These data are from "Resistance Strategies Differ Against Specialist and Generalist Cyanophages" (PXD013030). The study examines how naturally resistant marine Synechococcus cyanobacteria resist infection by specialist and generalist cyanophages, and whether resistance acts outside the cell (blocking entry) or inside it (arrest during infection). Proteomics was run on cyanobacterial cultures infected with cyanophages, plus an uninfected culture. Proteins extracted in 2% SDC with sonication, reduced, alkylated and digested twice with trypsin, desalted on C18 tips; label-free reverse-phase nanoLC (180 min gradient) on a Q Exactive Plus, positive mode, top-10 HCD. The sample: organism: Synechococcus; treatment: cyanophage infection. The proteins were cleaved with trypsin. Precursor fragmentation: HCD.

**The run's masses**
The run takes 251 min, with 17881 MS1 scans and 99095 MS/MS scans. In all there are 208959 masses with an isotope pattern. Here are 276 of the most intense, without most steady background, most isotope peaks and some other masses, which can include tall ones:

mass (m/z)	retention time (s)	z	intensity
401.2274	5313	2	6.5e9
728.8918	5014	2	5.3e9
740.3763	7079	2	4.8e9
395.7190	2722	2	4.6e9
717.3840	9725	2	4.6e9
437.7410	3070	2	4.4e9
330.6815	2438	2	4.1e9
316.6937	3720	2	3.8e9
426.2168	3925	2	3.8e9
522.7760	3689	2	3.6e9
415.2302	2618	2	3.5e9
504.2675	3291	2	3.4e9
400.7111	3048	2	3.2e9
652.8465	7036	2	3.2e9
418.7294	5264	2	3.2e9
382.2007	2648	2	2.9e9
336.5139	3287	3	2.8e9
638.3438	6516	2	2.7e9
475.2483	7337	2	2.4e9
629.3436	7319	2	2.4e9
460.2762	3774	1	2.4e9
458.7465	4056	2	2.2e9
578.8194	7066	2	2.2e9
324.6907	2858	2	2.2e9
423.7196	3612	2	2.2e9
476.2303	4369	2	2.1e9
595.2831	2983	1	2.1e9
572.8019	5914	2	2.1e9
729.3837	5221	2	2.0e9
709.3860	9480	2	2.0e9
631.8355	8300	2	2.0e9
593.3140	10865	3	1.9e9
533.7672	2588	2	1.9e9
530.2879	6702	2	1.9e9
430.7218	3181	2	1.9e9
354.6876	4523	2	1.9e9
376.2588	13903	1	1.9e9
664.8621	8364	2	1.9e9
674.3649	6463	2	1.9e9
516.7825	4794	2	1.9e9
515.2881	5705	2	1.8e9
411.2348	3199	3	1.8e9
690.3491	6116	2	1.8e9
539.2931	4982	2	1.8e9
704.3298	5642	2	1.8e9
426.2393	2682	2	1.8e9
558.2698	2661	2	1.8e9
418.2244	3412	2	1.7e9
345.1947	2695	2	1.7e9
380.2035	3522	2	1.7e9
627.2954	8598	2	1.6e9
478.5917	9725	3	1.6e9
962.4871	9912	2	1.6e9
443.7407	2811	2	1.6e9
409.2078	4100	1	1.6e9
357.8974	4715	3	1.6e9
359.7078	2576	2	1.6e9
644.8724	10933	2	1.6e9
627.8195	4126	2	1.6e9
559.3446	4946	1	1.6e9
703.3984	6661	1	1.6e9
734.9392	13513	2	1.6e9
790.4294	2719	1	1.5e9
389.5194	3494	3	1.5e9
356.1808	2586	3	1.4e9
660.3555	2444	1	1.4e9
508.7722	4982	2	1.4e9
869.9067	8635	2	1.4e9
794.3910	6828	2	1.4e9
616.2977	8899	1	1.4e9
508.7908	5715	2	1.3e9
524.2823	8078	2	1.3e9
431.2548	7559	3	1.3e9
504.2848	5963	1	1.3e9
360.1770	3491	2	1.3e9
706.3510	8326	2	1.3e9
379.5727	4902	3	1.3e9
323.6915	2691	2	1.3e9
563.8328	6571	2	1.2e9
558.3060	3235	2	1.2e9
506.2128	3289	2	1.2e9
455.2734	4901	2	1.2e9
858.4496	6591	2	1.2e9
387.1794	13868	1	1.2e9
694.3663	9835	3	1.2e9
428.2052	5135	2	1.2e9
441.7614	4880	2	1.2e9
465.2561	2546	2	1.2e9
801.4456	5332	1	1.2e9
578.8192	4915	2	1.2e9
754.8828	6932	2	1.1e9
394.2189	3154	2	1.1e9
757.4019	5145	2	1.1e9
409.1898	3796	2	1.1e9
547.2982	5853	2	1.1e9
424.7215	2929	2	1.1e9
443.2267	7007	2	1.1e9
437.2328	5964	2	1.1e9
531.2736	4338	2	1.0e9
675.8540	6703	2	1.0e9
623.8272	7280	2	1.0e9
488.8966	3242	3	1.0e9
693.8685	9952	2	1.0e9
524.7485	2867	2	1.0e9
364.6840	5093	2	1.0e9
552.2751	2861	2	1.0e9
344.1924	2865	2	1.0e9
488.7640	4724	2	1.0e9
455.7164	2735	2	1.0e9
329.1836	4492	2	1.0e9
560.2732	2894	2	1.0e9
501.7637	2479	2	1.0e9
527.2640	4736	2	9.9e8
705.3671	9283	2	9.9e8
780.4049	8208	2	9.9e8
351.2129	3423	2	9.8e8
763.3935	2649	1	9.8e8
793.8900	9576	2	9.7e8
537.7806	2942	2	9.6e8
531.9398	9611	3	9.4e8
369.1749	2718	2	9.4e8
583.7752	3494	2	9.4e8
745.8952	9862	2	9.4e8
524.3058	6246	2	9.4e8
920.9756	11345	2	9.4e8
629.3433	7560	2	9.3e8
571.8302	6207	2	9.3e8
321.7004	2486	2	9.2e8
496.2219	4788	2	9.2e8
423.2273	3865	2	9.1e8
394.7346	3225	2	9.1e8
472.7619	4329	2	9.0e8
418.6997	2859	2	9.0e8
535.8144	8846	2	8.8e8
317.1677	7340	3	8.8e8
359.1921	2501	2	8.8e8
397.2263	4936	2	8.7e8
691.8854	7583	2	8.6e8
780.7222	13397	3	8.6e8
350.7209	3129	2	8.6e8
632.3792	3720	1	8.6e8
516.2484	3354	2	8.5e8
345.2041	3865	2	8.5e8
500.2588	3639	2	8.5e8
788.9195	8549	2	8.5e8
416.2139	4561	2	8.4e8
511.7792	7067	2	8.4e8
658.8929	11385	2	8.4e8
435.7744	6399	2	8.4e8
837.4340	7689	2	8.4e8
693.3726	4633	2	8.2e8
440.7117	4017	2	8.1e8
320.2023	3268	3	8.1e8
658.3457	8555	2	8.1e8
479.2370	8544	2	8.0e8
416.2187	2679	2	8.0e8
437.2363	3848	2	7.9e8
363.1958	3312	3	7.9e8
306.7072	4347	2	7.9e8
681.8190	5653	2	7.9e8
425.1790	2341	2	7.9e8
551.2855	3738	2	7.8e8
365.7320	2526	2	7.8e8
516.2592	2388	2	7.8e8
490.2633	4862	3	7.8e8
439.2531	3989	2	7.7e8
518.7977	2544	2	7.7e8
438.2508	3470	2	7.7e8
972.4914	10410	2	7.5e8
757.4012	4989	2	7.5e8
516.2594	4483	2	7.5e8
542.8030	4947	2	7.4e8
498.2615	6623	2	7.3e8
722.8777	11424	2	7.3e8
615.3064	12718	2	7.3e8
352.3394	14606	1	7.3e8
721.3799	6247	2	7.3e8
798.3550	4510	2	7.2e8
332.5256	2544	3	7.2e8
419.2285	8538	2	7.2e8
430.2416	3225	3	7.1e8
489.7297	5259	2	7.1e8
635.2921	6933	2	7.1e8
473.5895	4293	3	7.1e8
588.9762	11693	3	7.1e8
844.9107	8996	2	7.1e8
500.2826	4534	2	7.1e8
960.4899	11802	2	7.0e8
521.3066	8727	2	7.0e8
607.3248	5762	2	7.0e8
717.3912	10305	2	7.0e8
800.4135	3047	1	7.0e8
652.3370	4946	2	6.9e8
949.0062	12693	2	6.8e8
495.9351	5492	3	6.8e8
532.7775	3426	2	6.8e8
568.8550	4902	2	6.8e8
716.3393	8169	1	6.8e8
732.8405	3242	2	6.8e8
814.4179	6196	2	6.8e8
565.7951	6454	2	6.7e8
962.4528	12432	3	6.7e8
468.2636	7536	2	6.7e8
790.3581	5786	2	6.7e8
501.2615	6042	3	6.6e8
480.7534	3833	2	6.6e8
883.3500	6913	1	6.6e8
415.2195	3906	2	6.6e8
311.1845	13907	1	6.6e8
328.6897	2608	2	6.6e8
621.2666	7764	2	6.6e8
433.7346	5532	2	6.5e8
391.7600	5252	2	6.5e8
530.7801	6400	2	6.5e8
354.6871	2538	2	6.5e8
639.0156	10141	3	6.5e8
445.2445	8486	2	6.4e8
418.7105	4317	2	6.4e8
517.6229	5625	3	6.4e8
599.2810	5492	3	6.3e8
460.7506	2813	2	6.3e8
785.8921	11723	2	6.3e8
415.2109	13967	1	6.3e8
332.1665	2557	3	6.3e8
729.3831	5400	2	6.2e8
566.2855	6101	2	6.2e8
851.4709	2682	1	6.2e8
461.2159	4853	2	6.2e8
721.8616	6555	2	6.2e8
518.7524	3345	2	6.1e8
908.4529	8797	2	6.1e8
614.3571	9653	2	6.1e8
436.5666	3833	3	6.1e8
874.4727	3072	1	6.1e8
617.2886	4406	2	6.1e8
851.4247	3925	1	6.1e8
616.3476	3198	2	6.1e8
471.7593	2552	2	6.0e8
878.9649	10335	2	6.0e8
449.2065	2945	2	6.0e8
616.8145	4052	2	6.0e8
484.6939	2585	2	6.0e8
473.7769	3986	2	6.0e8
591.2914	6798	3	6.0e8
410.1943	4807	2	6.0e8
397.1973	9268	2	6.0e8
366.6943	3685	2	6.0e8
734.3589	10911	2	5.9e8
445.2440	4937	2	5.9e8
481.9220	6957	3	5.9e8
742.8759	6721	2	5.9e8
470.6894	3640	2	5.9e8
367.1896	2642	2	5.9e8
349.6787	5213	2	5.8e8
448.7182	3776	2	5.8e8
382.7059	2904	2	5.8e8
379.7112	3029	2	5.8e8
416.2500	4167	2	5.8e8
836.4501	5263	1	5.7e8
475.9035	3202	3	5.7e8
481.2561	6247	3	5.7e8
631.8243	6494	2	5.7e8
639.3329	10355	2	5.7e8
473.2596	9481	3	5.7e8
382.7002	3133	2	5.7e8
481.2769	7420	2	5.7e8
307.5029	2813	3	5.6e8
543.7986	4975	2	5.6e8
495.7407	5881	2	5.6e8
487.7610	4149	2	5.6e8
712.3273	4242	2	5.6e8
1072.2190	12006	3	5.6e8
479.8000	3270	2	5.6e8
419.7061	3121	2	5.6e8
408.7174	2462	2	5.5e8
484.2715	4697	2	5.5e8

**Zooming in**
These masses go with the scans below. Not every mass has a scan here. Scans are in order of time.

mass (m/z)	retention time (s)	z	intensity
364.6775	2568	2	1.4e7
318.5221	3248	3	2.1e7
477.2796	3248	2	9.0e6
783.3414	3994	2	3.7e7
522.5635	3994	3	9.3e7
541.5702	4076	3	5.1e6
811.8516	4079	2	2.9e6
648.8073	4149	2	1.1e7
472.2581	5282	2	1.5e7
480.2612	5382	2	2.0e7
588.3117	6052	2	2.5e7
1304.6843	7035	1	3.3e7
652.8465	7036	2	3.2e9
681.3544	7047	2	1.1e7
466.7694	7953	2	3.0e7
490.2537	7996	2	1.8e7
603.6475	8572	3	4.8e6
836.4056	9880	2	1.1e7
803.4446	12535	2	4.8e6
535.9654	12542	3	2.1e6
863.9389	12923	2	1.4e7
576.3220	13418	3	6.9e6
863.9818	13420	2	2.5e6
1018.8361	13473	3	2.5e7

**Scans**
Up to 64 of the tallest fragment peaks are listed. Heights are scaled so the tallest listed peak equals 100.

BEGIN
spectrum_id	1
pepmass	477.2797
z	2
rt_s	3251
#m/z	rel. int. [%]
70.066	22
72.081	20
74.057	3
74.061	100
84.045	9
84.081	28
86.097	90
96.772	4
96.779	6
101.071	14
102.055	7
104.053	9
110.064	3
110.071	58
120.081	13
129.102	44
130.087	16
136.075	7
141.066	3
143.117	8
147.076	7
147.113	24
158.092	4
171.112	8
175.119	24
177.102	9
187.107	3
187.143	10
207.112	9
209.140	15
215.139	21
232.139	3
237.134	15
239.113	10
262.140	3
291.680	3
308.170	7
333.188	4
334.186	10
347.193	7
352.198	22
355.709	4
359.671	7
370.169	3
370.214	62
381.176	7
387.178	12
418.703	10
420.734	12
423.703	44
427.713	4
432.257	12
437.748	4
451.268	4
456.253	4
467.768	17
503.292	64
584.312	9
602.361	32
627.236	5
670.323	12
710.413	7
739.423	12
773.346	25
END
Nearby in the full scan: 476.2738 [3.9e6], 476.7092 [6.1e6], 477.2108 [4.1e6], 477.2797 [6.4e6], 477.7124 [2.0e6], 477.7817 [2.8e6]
Peptide: LTHVAVTGR (99%)
Fragment matches: y1 = 175.119 | y2 = 232.139 | y3 = 333.188 | y4 = 432.257 | y5 = 503.292 | y6 = 602.361 | y7 = 739.423 | y7²⁺ = 370.214 | y8²⁺ = 420.734 | b2 = 215.139 | b3 = 352.198 | b4 = 451.268 | y1-NH3 = 158.092 | b3-H2O = 334.186 | a2 = 187.143 | int VA-CO = 143.117 | int VA = 171.112 | int HV-CO = 209.140 | int HV = 237.134 | int TH = 239.113 | int HVA = 308.170 | V immonium = 72.081 | T immonium = 74.061 | L/I immonium = 86.097 | H immonium = 110.071

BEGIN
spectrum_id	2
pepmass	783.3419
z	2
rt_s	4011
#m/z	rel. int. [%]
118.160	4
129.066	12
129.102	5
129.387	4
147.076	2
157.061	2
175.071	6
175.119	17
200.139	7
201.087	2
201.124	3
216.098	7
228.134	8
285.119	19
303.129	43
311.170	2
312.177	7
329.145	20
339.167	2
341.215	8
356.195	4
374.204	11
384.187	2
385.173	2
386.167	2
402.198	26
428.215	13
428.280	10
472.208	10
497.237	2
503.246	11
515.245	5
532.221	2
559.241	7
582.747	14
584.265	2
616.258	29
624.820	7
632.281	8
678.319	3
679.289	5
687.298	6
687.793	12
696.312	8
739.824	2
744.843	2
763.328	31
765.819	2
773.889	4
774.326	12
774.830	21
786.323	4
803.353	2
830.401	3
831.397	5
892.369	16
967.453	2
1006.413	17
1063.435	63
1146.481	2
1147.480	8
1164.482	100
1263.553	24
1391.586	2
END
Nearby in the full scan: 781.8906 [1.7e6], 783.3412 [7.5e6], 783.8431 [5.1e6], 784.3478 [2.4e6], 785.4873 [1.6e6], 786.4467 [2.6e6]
Peptide: SSQVTGNEFGSC[+57.0215]HR (99%)
Fragment matches: y1 = 175.119 | y2 = 312.177 | y3 = 472.208 | y4 = 559.241 | y5 = 616.258 | y6 = 763.328 | y7 = 892.369 | y8 = 1006.413 | y9 = 1063.435 | y9²⁺ = 532.221 | y10 = 1164.482 | y10²⁺ = 582.747 | y11 = 1263.553 | y11²⁺ = 632.281 | y12²⁺ = 696.312 | y13²⁺ = 739.824 | b2 = 175.071 | b3 = 303.129 | b4 = 402.198 | b5 = 503.246 | b8 = 803.353 | y10-H2O = 1146.481 | y12-H2O²⁺ = 687.298 | y12-NH3²⁺ = 687.793 | b2-H2O = 157.061 | b3-H2O = 285.119 | b4-H2O = 384.187 | b4-NH3 = 385.173 | b8-NH3 = 786.323 | a2 = 147.076 | a4 = 374.204 | precursor-NH3²⁺ = 774.830 | int QV-CO = 200.139 | int VT = 201.124 | int SQ = 216.098 | int QV = 228.134

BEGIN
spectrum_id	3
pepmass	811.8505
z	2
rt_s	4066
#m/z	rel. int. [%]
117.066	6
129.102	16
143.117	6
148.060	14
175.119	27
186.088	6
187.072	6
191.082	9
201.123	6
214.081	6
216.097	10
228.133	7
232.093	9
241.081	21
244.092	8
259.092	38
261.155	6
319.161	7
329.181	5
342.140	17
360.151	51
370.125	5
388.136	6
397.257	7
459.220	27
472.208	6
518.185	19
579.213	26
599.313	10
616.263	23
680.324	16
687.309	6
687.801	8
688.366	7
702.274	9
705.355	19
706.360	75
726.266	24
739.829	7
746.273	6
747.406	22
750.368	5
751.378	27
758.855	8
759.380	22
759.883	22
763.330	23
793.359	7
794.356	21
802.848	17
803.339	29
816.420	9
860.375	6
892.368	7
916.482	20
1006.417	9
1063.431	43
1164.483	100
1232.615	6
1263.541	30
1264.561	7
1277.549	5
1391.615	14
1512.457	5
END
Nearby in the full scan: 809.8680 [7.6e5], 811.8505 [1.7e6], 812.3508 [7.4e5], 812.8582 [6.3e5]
Compared with scan 2, this peptide measures about 57.02 Da heavier. The peaks in common include scan 2's y3, y5, y6, y7, y8, y9, y10 and y13²⁺. Shifted by that mass: scan 2's b2 to 232.093, b3 to 360.151, b4 to 459.220, b8 to 860.375.
Peptide: [+57.0215]-SSQVTGNEFGSC[+57.0215]HR (85%)
Fragment matches: y1 = 175.119 | y3 = 472.208 | y5 = 616.263 | y6 = 763.330 | y7 = 892.368 | y8 = 1006.417 | y9 = 1063.431 | y10 = 1164.483 | y12 = 1391.615 | y13²⁺ = 739.829 | b2 = 232.093 | b3 = 360.151 | b4 = 459.220 | b8 = 860.375 | y12-H2O²⁺ = 687.309 | y12-NH3²⁺ = 687.801 | b2-H2O = 214.081 | b3-H2O = 342.140 | a1 = 117.066 | precursor-H2O²⁺ = 802.848 | precursor-NH3²⁺ = 803.339 | int VT = 201.123 | int SQ = 216.097 | int QV = 228.133 | int NE = 244.092 | int QVT = 329.181

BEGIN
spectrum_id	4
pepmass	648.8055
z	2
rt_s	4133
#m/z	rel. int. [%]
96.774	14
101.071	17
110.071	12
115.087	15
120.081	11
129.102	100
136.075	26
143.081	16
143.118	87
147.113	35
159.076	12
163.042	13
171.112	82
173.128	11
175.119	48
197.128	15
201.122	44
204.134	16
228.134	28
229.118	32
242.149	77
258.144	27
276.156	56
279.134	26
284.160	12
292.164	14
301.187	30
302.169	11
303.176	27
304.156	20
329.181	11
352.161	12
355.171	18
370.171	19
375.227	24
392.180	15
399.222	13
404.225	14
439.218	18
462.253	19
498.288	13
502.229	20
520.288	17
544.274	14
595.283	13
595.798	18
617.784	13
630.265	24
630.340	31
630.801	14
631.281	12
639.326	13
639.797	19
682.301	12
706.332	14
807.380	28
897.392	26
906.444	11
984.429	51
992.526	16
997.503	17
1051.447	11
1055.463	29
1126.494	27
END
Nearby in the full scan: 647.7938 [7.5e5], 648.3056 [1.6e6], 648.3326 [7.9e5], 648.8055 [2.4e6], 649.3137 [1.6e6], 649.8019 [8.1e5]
Peptide: GLAASSQNEYKE (99%)
Fragment matches: y2 = 276.156 | y3 = 439.218 | y5 = 682.301 | y7 = 897.392 | y8 = 984.429 | y9 = 1055.463 | y10 = 1126.494 | b2 = 171.112 | b3 = 242.149 | y2-H2O = 258.144 | a2 = 143.118 | precursor-H2O²⁺ = 639.797 | Q immonium = 101.071 | Y immonium = 136.075

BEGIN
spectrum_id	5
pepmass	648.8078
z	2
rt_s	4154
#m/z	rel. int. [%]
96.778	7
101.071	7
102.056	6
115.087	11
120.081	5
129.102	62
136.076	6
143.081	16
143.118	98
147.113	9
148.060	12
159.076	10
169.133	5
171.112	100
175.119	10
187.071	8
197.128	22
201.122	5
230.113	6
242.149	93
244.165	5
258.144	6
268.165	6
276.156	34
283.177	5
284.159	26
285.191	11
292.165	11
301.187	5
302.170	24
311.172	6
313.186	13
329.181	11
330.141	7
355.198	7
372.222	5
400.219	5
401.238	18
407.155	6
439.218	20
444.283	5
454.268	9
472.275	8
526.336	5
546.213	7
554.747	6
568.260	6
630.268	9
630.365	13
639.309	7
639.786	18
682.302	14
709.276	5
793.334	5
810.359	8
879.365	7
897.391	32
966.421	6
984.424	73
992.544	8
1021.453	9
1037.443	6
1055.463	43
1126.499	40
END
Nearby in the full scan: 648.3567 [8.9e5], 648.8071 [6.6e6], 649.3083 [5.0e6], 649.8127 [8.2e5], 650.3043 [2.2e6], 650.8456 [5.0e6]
The same precursor as scan 4 and at about the same time. The peaks in common include that scan's b3, y2, y3, y5, y7, y8, y9 and y10.
Peptide: GLAASSQNEYKE (99%)
Fragment matches: y1 = 148.060 | y2 = 276.156 | y3 = 439.218 | y4 = 568.260 | y5 = 682.302 | y6 = 810.359 | y7 = 897.391 | y8 = 984.424 | y9 = 1055.463 | y10 = 1126.499 | b2 = 171.112 | b3 = 242.149 | b4 = 313.186 | b5 = 400.219 | b10 = 1021.453 | y2-H2O = 258.144 | y6-NH3 = 793.334 | y8-H2O = 966.421 | y9-H2O = 1037.443 | y10-H2O²⁺ = 554.747 | a2 = 143.118 | a4 = 285.191 | a5 = 372.222 | int AA-CO = 115.087 | int AA = 143.081 | int AS = 159.076 | int AAS = 230.113 | int YK = 292.165 | int SQN = 330.141 | int NEY = 407.155 | Q immonium = 101.071 | E immonium = 102.056 | Y immonium = 136.076

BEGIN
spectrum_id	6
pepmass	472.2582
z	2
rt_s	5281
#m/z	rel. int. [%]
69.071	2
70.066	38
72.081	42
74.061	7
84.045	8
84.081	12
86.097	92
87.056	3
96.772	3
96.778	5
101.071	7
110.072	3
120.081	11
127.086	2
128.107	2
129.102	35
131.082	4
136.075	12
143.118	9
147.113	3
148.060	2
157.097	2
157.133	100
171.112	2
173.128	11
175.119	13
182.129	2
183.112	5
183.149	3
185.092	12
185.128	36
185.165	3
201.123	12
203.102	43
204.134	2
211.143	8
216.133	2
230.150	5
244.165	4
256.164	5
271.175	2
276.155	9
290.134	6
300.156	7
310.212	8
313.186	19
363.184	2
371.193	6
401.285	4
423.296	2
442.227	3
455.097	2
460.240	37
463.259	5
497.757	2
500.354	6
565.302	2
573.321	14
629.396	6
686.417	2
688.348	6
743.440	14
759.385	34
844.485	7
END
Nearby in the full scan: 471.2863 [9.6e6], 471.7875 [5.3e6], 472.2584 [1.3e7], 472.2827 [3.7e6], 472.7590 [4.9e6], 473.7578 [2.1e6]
Peptide: AIADLPSKE (99%)
Fragment matches: y1 = 148.060 | y2 = 276.155 | y3 = 363.184 | y4 = 460.240 | y5 = 573.321 | y6 = 688.348 | y7 = 759.385 | b2 = 185.128 | b3 = 256.164 | b4 = 371.193 | y4-H2O = 442.227 | a2 = 157.133 | precursor-H2O²⁺ = 463.259 | int PS-CO = 157.097 | int LP-CO = 183.149 | int PS = 185.092 | int LP = 211.143 | int SK = 216.133 | int IAD = 300.156 | int PSK = 313.186 | P immonium = 70.066 | E-H2O immonium = 84.045 | K-NH3 immonium = 84.081 | L/I immonium = 86.097

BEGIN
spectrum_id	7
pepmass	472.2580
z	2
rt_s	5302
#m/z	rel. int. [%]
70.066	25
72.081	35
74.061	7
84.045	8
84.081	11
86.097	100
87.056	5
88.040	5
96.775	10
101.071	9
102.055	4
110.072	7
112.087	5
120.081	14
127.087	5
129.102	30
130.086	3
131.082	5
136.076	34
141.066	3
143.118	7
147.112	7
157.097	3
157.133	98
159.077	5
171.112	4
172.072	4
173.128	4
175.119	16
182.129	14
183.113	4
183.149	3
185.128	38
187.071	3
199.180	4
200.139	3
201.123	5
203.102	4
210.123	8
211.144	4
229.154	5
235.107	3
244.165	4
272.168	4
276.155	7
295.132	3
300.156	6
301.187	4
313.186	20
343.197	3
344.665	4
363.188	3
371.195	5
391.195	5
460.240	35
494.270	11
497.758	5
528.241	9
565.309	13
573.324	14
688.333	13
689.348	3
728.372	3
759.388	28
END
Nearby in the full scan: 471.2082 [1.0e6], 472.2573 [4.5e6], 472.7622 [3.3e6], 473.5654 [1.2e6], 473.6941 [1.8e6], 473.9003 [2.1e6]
The same precursor as scan 6 and at about the same time. Shared peaks include that scan's b2, b4, y2, y3, y4, y5 and y7.
Peptide: AIADLPSKE (98%)
Fragment matches: y2 = 276.155 | y3 = 363.188 | y4 = 460.240 | y5 = 573.324 | y7 = 759.388 | b2 = 185.128 | b4 = 371.195 | a2 = 157.133 | a4 = 343.197 | int AD-CO = 159.077 | int LP-CO = 183.149 | int AD = 187.071 | int LP = 211.144 | int IAD = 300.156 | int PSK = 313.186 | P immonium = 70.066 | E-H2O immonium = 84.045 | K-NH3 immonium = 84.081 | L/I immonium = 86.097 | D immonium = 88.040 | E immonium = 102.055

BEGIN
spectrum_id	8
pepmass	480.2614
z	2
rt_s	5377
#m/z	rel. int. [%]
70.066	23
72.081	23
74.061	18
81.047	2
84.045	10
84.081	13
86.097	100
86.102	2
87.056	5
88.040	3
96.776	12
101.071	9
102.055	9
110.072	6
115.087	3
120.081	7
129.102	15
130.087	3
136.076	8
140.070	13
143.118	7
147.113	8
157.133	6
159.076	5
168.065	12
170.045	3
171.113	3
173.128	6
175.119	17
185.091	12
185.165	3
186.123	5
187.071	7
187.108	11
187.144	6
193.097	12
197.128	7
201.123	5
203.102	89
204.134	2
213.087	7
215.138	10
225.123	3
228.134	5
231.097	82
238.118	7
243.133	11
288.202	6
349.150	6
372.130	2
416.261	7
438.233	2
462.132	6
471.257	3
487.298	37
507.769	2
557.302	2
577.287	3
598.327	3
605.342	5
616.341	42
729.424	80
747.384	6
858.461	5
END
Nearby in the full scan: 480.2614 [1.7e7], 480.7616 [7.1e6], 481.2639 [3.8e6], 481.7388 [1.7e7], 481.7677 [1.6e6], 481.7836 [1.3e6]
Peptide: TELEAQLR (99%)
Fragment matches: y1 = 175.119 | y2 = 288.202 | y3 = 416.261 | y4 = 487.298 | y5 = 616.341 | y6 = 729.424 | y7 = 858.461 | b2 = 231.097 | y5-H2O = 598.327 | b2-H2O = 213.087 | a1 = 74.061 | a2 = 203.102 | precursor-H2O²⁺ = 471.257 | int EL-CO = 215.138 | int EL-H2O = 225.123 | int EL = 243.133 | E-H2O immonium = 84.045 | L/I immonium = 86.097 | Q immonium = 101.071 | E immonium = 102.055

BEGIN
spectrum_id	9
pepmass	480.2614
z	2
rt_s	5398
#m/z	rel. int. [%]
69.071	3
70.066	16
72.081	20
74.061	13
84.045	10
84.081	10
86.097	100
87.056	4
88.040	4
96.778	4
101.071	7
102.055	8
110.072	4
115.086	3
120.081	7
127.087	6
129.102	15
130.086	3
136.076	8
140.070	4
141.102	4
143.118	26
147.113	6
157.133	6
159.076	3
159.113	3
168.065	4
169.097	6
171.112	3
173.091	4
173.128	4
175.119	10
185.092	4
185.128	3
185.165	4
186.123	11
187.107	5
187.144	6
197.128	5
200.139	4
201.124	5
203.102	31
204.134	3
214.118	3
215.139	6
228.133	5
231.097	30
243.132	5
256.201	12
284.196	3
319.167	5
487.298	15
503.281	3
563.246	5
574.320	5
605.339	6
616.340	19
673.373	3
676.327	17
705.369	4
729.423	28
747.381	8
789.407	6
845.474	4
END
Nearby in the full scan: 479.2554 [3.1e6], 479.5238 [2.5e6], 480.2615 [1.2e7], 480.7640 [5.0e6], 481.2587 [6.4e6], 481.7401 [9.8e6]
The same precursor as scan 8 and at about the same time. Shared peaks include that scan's b2, y1, y4, y5 and y6.
Peptide: TELEAQLR (95%)
Fragment matches: y1 = 175.119 | y4 = 487.298 | y5 = 616.340 | y6 = 729.423 | b2 = 231.097 | a1 = 74.061 | a2 = 203.102 | int EL-CO = 215.139 | int EL = 243.132 | E-H2O immonium = 84.045 | L/I immonium = 86.097 | Q immonium = 101.071 | E immonium = 102.055

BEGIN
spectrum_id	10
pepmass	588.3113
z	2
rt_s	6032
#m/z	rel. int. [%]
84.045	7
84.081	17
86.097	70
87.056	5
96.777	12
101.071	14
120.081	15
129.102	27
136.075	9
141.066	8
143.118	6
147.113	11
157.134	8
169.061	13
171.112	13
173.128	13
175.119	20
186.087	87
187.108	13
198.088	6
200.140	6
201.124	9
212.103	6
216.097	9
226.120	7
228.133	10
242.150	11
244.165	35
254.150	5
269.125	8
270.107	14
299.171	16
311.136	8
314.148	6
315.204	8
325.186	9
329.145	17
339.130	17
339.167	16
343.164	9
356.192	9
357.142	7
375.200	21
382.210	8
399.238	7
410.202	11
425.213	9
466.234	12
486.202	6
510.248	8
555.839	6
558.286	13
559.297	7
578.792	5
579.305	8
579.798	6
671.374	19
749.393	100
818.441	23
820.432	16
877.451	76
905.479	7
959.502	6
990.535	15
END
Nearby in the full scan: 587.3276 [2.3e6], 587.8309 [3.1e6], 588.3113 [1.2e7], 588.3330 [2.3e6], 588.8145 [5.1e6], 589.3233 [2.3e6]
Peptide: ANIGAPQVSYR (99%)
Fragment matches: y1 = 175.119 | y3 = 425.213 | y6 = 749.393 | y6²⁺ = 375.200 | y7 = 820.432 | y8 = 877.451 | y9 = 990.535 | b2 = 186.087 | b3 = 299.171 | b4 = 356.192 | b2-NH3 = 169.061 | b4-NH3 = 339.167 | b5-NH3 = 410.202 | precursor-H2O²⁺ = 579.305 | precursor-NH3²⁺ = 579.798 | int IG-CO = 143.118 | int IG = 171.112 | int VS = 187.108 | int NI-CO = 200.140 | int PQ = 226.120 | int NI = 228.133 | int IGA = 242.150 | int PQV = 325.186 | Q-NH3 immonium = 84.045 | L/I immonium = 86.097 | N immonium = 87.056 | Q immonium = 101.071 | Y immonium = 136.075

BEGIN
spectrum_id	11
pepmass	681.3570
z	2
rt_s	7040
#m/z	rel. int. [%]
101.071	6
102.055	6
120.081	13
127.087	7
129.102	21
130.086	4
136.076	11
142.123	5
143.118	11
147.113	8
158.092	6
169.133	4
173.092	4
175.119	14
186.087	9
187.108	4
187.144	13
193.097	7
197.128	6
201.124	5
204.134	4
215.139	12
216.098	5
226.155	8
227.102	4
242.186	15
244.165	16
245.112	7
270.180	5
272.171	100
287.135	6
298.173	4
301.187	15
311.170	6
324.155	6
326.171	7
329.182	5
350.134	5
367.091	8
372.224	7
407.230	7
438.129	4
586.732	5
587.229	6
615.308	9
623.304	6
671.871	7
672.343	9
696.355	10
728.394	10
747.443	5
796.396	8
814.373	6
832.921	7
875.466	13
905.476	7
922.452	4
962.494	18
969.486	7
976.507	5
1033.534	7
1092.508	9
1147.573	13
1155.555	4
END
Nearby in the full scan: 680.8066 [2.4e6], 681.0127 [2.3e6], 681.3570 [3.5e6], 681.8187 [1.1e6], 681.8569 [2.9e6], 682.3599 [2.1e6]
Peptide: LTNASFINE[+57.0215]APK (50%)
Fragment matches: y1 = 147.113 | y2 = 244.165 | y5 = 615.308 | y6 = 728.394 | y7 = 875.466 | y8 = 962.494 | y9 = 1033.534 | y10 = 1147.573 | b2 = 215.139 | b3 = 329.182 | y1-H2O = 129.102 | y1-NH3 = 130.086 | y2-H2O = 226.155 | y3-NH3 = 298.173 | b2-H2O = 197.128 | b3-H2O = 311.170 | a2 = 187.144 | a3 = 301.187 | int TNA = 287.135 | F immonium = 120.081

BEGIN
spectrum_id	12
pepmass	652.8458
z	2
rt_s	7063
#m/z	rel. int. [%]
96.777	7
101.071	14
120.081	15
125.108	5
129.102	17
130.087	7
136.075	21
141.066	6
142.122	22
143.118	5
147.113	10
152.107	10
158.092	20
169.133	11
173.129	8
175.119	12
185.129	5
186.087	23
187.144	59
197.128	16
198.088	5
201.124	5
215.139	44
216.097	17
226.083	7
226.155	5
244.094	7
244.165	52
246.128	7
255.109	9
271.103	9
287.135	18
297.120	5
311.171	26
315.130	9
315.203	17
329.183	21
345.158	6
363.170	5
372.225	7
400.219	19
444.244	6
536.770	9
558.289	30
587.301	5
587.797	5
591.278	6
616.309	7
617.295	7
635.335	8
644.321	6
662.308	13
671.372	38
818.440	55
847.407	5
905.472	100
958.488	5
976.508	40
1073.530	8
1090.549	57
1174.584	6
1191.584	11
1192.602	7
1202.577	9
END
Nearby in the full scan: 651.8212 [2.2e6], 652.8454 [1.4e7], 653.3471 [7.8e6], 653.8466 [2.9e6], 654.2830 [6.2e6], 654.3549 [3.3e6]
Peptide: LTNASFINEAPK (99%)
Fragment matches: y1 = 147.113 | y2 = 244.165 | y3 = 315.203 | y4 = 444.244 | y5 = 558.289 | y6 = 671.372 | y7 = 818.440 | y8 = 905.472 | y9 = 976.508 | y10 = 1090.549 | b2 = 215.139 | b3 = 329.183 | b4 = 400.219 | y1-H2O = 129.102 | y1-NH3 = 130.087 | y2-H2O = 226.155 | y10-NH3 = 1073.530 | y10-H2O²⁺ = 536.770 | y11-H2O²⁺ = 587.301 | b2-H2O = 197.128 | b3-H2O = 311.171 | b6-H2O = 616.309 | b6-NH3 = 617.295 | a2 = 187.144 | a4 = 372.225 | int NA-CO = 158.092 | int NA = 186.087 | int TN-H2O = 198.088 | int TN = 216.097 | int NE-H2O = 226.083 | int NE = 244.094 | int TNA = 287.135 | int NEA-H2O = 297.120 | int NEA = 315.130 | F immonium = 120.081 | y11-H2O²⁺ M+1 = 587.797

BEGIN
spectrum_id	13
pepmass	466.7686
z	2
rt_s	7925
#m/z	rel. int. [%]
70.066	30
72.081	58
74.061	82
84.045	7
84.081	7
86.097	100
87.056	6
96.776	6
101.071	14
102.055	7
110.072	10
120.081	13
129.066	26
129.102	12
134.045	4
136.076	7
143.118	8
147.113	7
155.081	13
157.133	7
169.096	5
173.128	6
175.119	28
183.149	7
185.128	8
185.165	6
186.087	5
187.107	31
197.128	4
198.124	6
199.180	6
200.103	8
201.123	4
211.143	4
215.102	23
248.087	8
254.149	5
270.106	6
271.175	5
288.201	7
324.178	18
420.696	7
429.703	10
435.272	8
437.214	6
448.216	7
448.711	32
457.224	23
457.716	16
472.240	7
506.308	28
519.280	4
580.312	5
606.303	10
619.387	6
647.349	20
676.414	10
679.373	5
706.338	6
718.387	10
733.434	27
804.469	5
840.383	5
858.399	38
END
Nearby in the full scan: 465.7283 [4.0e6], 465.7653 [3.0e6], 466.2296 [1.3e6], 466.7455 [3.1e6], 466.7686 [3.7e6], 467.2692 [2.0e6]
Peptide: AGAGGLAFIR (99%)
Fragment matches: y1 = 175.119 | y2 = 288.201 | y3 = 435.272 | y4 = 506.308 | y5 = 619.387 | y6 = 676.414 | y7 = 733.434 | y8 = 804.469 | b2 = 129.066 | b3 = 200.103 | y2-NH3 = 271.175 | a2 = 101.071 | int GAG = 186.087 | L/I immonium = 86.097 | F immonium = 120.081

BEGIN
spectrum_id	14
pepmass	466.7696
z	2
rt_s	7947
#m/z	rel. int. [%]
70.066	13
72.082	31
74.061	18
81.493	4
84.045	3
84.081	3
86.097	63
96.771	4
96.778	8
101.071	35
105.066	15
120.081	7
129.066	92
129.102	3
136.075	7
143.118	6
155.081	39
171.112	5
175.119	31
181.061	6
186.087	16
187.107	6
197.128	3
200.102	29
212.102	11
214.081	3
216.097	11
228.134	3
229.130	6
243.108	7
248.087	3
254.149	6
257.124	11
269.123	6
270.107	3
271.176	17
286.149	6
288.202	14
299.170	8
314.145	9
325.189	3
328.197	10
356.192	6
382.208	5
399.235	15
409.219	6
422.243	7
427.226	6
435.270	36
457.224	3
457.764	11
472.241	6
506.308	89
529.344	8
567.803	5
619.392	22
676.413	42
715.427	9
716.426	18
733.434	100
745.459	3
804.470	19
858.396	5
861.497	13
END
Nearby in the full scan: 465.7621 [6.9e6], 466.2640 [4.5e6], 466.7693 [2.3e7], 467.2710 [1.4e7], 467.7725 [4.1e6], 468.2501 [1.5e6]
Same precursor as scan 13 and at about the same time. The peaks in common include that scan's y1, y2, y3, y4, y5, y6, y7 and y8.
Peptide: AGAGGLAFIR (99%)
Fragment matches: y1 = 175.119 | y2 = 288.202 | y3 = 435.270 | y4 = 506.308 | y5 = 619.392 | y6 = 676.413 | y7 = 733.434 | y8 = 804.470 | y9 = 861.497 | b2 = 129.066 | b3 = 200.102 | b4 = 257.124 | b5 = 314.145 | b6 = 427.226 | y2-NH3 = 271.176 | b6-H2O = 409.219 | a2 = 101.071 | a4 = 229.130 | a5 = 286.149 | a6 = 399.235 | precursor-H2O²⁺ = 457.764 | int GL-CO = 143.118 | int GL = 171.112 | int GAG = 186.087 | int GGL = 228.134 | int GAGG = 243.108 | int AGGL = 299.170 | L/I immonium = 86.097 | F immonium = 120.081

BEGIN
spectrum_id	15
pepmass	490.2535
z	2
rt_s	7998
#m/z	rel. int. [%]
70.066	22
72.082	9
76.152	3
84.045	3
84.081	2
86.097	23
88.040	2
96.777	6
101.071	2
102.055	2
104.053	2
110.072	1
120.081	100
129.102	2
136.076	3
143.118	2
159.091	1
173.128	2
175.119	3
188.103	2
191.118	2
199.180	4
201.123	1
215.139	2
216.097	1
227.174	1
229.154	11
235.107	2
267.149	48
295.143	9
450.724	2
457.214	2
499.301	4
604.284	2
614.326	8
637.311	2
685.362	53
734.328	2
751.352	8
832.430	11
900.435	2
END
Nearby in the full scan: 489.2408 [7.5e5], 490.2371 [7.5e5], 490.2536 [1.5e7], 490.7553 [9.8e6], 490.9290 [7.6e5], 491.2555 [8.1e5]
Peptide: FFADRNPL (99%)
Fragment matches: y2 = 229.154 | y4 = 499.301 | y5 = 614.326 | y6 = 685.362 | y7 = 832.430 | b2 = 295.143 | b5 = 637.311 | b6 = 751.352 | b6-NH3 = 734.328 | a2 = 267.149 | int ADRN = 457.214 | P immonium = 70.066 | L/I immonium = 86.097 | D immonium = 88.040 | F immonium = 120.081

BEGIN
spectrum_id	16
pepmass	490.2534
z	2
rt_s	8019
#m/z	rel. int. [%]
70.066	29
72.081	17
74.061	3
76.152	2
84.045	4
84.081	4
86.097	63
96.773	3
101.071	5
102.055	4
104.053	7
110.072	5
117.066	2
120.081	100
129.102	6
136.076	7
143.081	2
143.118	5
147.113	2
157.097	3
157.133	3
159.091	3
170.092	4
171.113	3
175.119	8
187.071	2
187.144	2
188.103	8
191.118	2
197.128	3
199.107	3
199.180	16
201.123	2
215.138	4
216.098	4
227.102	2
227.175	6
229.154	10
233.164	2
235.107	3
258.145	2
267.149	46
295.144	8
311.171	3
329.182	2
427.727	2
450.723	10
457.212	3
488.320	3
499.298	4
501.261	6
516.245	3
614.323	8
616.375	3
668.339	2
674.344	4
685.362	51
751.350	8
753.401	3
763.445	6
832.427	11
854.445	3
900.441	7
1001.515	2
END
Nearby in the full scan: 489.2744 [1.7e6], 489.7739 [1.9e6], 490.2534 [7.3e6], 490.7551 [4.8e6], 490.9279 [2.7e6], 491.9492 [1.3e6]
Same precursor as scan 15 and at about the same time. The peaks in common include that scan's b2, b6, y2, y4, y5, y6 and y7.
Peptide: FFADRNPL (98%)
Fragment matches: y2 = 229.154 | y4 = 499.298 | y5 = 614.323 | y6 = 685.362 | y7 = 832.427 | b2 = 295.144 | b6 = 751.350 | y6-NH3 = 668.339 | a2 = 267.149 | int AD = 187.071 | int ADRN = 457.212 | P immonium = 70.066 | L/I immonium = 86.097 | F immonium = 120.081

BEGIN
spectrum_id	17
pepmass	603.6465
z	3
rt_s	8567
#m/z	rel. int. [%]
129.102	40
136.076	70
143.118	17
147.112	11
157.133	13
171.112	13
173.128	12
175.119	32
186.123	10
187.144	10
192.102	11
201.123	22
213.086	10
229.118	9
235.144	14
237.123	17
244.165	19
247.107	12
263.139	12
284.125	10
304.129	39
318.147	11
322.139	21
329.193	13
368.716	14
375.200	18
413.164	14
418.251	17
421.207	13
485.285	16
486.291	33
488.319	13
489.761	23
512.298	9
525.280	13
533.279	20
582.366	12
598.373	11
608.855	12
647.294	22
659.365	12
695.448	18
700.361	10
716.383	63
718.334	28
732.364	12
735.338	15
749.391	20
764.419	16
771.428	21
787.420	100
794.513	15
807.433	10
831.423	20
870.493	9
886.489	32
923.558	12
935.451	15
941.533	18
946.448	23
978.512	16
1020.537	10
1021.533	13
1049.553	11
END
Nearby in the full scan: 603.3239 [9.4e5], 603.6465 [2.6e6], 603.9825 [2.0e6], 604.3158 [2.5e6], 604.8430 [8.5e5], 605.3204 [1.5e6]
Peptide: K[+57.0215]RGFAFVDLANAADEK (25%); alternatively [+57.0215]-KRGFAFVDLANAADEK (10%)
Same sequence; the site is what is uncertain.
Fragment matches (first sequence): y1 = 147.112 | y6 = 647.294 | y7 = 718.334 | y8 = 831.423 | y9 = 946.448 | b6 = 764.419 | b8 = 978.512 | b8²⁺ = 489.761 | y1-H2O = 129.102

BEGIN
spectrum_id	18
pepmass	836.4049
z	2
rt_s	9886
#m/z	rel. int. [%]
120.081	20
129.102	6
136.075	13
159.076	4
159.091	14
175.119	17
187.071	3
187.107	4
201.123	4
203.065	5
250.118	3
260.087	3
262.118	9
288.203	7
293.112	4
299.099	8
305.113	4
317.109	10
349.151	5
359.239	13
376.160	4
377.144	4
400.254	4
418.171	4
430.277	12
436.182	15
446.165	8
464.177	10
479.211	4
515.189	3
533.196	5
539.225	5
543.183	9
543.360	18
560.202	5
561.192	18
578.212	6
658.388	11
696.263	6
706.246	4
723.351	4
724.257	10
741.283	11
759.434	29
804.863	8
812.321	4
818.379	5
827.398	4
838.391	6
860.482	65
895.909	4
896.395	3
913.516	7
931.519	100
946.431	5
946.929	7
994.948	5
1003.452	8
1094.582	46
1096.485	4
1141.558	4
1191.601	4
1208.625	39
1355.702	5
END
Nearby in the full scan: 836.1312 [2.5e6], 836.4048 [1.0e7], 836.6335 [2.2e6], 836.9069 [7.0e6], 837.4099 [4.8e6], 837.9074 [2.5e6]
Peptide: SDGGFNYATTDLAAIR (99%)
Fragment matches: y1 = 175.119 | y2 = 288.203 | y3 = 359.239 | y4 = 430.277 | y5 = 543.360 | y6 = 658.388 | y7 = 759.434 | y8 = 860.482 | y9 = 931.519 | y10 = 1094.582 | y11 = 1208.625 | y12 = 1355.702 | b2 = 203.065 | b3 = 260.087 | b4 = 317.109 | b5 = 464.177 | b7 = 741.283 | b8 = 812.321 | y9-H2O = 913.516 | y11-NH3 = 1191.601 | b4-H2O = 299.099 | b5-H2O = 446.165 | b6-NH3 = 561.192 | b7-NH3 = 724.257 | a5 = 436.182 | precursor-H2O²⁺ = 827.398 | int FN = 262.118 | int NYA = 349.151 | int GGFN = 376.160 | int DGGF = 377.144 | F immonium = 120.081 | Y immonium = 136.075

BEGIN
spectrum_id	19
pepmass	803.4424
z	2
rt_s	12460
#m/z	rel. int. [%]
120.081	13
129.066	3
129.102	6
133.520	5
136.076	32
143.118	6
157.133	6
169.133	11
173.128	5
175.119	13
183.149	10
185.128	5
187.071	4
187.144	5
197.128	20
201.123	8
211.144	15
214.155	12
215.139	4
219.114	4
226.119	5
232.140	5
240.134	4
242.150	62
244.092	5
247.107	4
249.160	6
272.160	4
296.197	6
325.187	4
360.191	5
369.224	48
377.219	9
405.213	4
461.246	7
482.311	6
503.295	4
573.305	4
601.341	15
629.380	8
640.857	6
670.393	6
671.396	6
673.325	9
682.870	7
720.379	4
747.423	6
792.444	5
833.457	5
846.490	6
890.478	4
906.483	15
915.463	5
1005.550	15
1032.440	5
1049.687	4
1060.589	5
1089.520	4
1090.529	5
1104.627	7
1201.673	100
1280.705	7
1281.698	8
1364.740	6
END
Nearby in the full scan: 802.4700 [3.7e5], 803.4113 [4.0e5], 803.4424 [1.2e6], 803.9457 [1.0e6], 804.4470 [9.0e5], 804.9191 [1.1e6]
Peptide: GALYPVVNYFIPPR (99%)
Fragment matches: y1 = 175.119 | y3 = 369.224 | y4 = 482.311 | y5 = 629.380 | y6 = 792.444 | y7 = 906.483 | y8 = 1005.550 | y9 = 1104.627 | y10 = 1201.673 | y11 = 1364.740 | y11²⁺ = 682.870 | b2 = 129.066 | b3 = 242.150 | b4 = 405.213 | b6 = 601.341 | a3 = 214.155 | a4 = 377.219 | int AL-CO = 157.133 | int PV-CO = 169.133 | int IP-CO = 183.149 | int AL = 185.128 | int PV = 197.128 | int IP = 211.144 | int PVV = 296.197 | int YPV = 360.191 | int PVVNY = 573.305 | F immonium = 120.081 | Y immonium = 136.076

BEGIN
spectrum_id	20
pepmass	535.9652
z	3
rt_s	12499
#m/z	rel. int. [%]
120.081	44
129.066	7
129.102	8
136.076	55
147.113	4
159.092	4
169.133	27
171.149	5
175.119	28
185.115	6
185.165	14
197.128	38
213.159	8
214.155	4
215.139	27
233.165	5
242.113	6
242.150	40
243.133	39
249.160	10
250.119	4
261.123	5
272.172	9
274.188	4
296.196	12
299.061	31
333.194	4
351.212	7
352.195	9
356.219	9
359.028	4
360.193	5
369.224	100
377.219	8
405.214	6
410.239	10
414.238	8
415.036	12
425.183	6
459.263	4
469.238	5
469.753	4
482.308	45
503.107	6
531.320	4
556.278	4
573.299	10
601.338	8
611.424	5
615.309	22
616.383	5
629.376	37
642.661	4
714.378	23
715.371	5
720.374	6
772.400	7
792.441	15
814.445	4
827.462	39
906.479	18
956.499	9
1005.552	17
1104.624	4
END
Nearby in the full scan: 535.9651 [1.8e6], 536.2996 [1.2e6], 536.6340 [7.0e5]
Same neutral mass as scan 19, in a different charge state. The peaks in common include scan 19's y1, y3, y4, y5, y6, y7, y8 and y9.
Peptide: GALYPVVNYFIPPR (99%)
Fragment matches: y1 = 175.119 | y2 = 272.172 | y3 = 369.224 | y3²⁺ = 185.115 | y4 = 482.308 | y5 = 629.376 | y6 = 792.441 | y7 = 906.479 | y8 = 1005.552 | y9 = 1104.624 | b2 = 129.066 | b3 = 242.150 | b4 = 405.214 | b6 = 601.338 | b8 = 814.445 | y3-H2O = 351.212 | y3-NH3 = 352.195 | a3 = 214.155 | a4 = 377.219 | int PV-CO = 169.133 | int PV = 197.128 | int YP = 261.123 | int PVV = 296.196 | int YPV = 360.193 | int PVVN = 410.239 | int NYF = 425.183 | int YPVV = 459.263 | int PVVNY = 573.299 | int PVVNYF = 720.374 | F immonium = 120.081 | Y immonium = 136.076

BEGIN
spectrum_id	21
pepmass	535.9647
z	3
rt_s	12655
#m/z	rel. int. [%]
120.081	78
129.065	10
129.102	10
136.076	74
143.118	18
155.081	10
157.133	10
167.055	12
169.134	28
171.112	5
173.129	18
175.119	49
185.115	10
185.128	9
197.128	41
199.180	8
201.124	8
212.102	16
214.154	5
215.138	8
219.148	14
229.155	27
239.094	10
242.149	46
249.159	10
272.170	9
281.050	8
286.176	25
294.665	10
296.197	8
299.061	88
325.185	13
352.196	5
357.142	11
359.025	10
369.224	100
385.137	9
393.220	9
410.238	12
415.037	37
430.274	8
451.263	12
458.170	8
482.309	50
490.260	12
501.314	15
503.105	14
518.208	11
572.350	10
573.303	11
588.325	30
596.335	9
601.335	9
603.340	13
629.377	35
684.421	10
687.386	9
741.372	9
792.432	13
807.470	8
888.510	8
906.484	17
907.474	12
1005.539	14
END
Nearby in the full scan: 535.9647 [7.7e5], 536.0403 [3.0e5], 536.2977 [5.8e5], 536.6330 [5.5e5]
The same precursor as scan 20, but 3 min later. Shared peaks include scan 20's y2, y3, y3²⁺, y4, y5, y6, y7 and y8.
Peptide: GALYPVVNYFIPPR (99%)
Fragment matches: y1 = 175.119 | y2 = 272.170 | y3 = 369.224 | y3²⁺ = 185.115 | y4 = 482.309 | y5 = 629.377 | y6 = 792.432 | y7 = 906.484 | y8 = 1005.539 | b2 = 129.065 | b3 = 242.149 | b6 = 601.335 | y3-NH3 = 352.196 | a3 = 214.154 | int AL-CO = 157.133 | int PV-CO = 169.134 | int AL = 185.128 | int PV = 197.128 | int PVV = 296.197 | int PVVN = 410.238 | int PVVNY = 573.303 | F immonium = 120.081 | Y immonium = 136.076

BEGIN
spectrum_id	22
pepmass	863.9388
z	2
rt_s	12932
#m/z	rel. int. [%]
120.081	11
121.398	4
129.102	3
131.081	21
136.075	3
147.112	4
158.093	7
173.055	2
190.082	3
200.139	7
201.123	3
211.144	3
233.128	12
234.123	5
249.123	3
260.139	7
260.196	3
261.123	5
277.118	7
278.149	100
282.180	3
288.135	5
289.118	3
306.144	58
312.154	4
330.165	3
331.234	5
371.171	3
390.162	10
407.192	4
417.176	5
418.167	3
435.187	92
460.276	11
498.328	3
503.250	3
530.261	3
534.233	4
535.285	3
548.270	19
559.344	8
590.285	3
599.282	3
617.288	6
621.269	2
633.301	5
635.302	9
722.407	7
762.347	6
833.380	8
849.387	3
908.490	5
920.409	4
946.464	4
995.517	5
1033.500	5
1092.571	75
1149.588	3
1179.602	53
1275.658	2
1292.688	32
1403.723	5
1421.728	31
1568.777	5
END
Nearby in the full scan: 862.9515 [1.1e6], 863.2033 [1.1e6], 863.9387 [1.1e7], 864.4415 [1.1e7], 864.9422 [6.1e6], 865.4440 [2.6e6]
Peptide: [+57.0215]-TFELSPSWYVEALK (55%)
Fragment matches: y1 = 147.112 | y2 = 260.196 | y3 = 331.234 | y4 = 460.276 | y5 = 559.344 | y6 = 722.407 | y7 = 908.490 | y8 = 995.517 | y9 = 1092.571 | y10 = 1179.602 | y11 = 1292.688 | y12 = 1421.728 | b2 = 306.144 | b3 = 435.187 | b4 = 548.270 | b5 = 635.302 | y1-H2O = 129.102 | y11-NH3 = 1275.658 | y12-H2O = 1403.723 | b2-H2O = 288.135 | b3-H2O = 417.176 | b4-H2O = 530.261 | b5-H2O = 617.288 | a1 = 131.081 | a2 = 278.149 | a3 = 407.192 | int LS = 201.123 | int FE-CO = 249.123 | int FE = 277.118 | int ELS-H2O = 312.154 | int ELS = 330.165 | int PSW = 371.171 | int PSWY = 534.233 | int PSWYV = 633.301 | int PSWYVE = 762.347 | F immonium = 120.081 | Y immonium = 136.075

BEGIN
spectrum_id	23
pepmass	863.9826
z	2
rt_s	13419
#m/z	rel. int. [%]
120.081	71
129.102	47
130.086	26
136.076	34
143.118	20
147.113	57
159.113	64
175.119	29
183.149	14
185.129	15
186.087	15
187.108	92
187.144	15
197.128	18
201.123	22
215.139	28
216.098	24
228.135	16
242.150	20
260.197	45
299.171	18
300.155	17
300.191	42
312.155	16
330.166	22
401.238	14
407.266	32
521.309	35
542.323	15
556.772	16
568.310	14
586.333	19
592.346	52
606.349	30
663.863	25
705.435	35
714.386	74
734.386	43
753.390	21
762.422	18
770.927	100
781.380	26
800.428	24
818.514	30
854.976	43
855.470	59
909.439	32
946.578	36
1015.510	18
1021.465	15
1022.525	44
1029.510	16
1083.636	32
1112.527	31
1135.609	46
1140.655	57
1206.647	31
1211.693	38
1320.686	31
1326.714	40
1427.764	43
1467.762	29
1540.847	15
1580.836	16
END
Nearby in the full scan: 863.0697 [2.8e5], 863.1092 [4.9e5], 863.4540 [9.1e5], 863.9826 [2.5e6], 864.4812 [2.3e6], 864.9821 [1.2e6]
Peptide: SVLTDAGHQLLANFLK (99%)
Fragment matches: y1 = 147.113 | y2 = 260.197 | y3 = 407.266 | y4 = 521.309 | y5 = 592.346 | y6 = 705.435 | y7 = 818.514 | y8 = 946.578 | y9 = 1083.636 | y9²⁺ = 542.323 | y10 = 1140.655 | y11 = 1211.693 | y11²⁺ = 606.349 | y12 = 1326.714 | y12²⁺ = 663.863 | y13 = 1427.764 | y13²⁺ = 714.386 | y14 = 1540.847 | y14²⁺ = 770.927 | b2 = 187.108 | b3 = 300.191 | b4 = 401.238 | b8 = 781.380 | b9 = 909.439 | b10 = 1022.525 | b11 = 1135.609 | b11²⁺ = 568.310 | b12 = 1206.647 | b13 = 1320.686 | b14 = 1467.762 | b14²⁺ = 734.386 | b15 = 1580.836 | y1-H2O = 129.102 | y1-NH3 = 130.086 | y14-NH3²⁺ = 762.422 | a2 = 159.113 | a8 = 753.390 | precursor-H2O²⁺ = 854.976 | precursor-NH3²⁺ = 855.470 | int LA = 185.129 | int AN = 186.087 | int LT-CO = 187.144 | int LT-H2O = 197.128 | int LT = 215.139 | int QL = 242.150 | int LAN = 299.171 | int LTD-H2O = 312.155 | int LTD = 330.166 | F immonium = 120.081

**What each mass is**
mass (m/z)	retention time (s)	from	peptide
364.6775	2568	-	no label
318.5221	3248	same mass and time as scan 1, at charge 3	LTHVAVTGR
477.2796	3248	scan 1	LTHVAVTGR
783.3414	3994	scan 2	SSQVTGNEFGSC[+57.0215]HR
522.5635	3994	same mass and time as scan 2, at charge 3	SSQVTGNEFGSC[+57.0215]HR
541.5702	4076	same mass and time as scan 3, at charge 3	[+57.0215]-SSQVTGNEFGSC[+57.0215]HR
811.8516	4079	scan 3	[+57.0215]-SSQVTGNEFGSC[+57.0215]HR
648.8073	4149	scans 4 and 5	GLAASSQNEYKE
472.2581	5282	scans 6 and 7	AIADLPSKE
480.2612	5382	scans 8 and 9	TELEAQLR
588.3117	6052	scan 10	ANIGAPQVSYR
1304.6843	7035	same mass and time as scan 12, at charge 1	LTNASFINEAPK
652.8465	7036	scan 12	LTNASFINEAPK
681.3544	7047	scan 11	LTNASFINE[+57.0215]APK (only a guess)
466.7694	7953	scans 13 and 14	AGAGGLAFIR
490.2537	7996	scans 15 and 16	FFADRNPL
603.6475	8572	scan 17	K[+57.0215]RGFAFVDLANAADEK (only a guess)
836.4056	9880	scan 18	SDGGFNYATTDLAAIR
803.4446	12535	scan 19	GALYPVVNYFIPPR
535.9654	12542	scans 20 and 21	GALYPVVNYFIPPR
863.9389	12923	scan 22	[+57.0215]-TFELSPSWYVEALK (uncertain)
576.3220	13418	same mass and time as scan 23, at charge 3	SVLTDAGHQLLANFLK
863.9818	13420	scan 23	SVLTDAGHQLLANFLK
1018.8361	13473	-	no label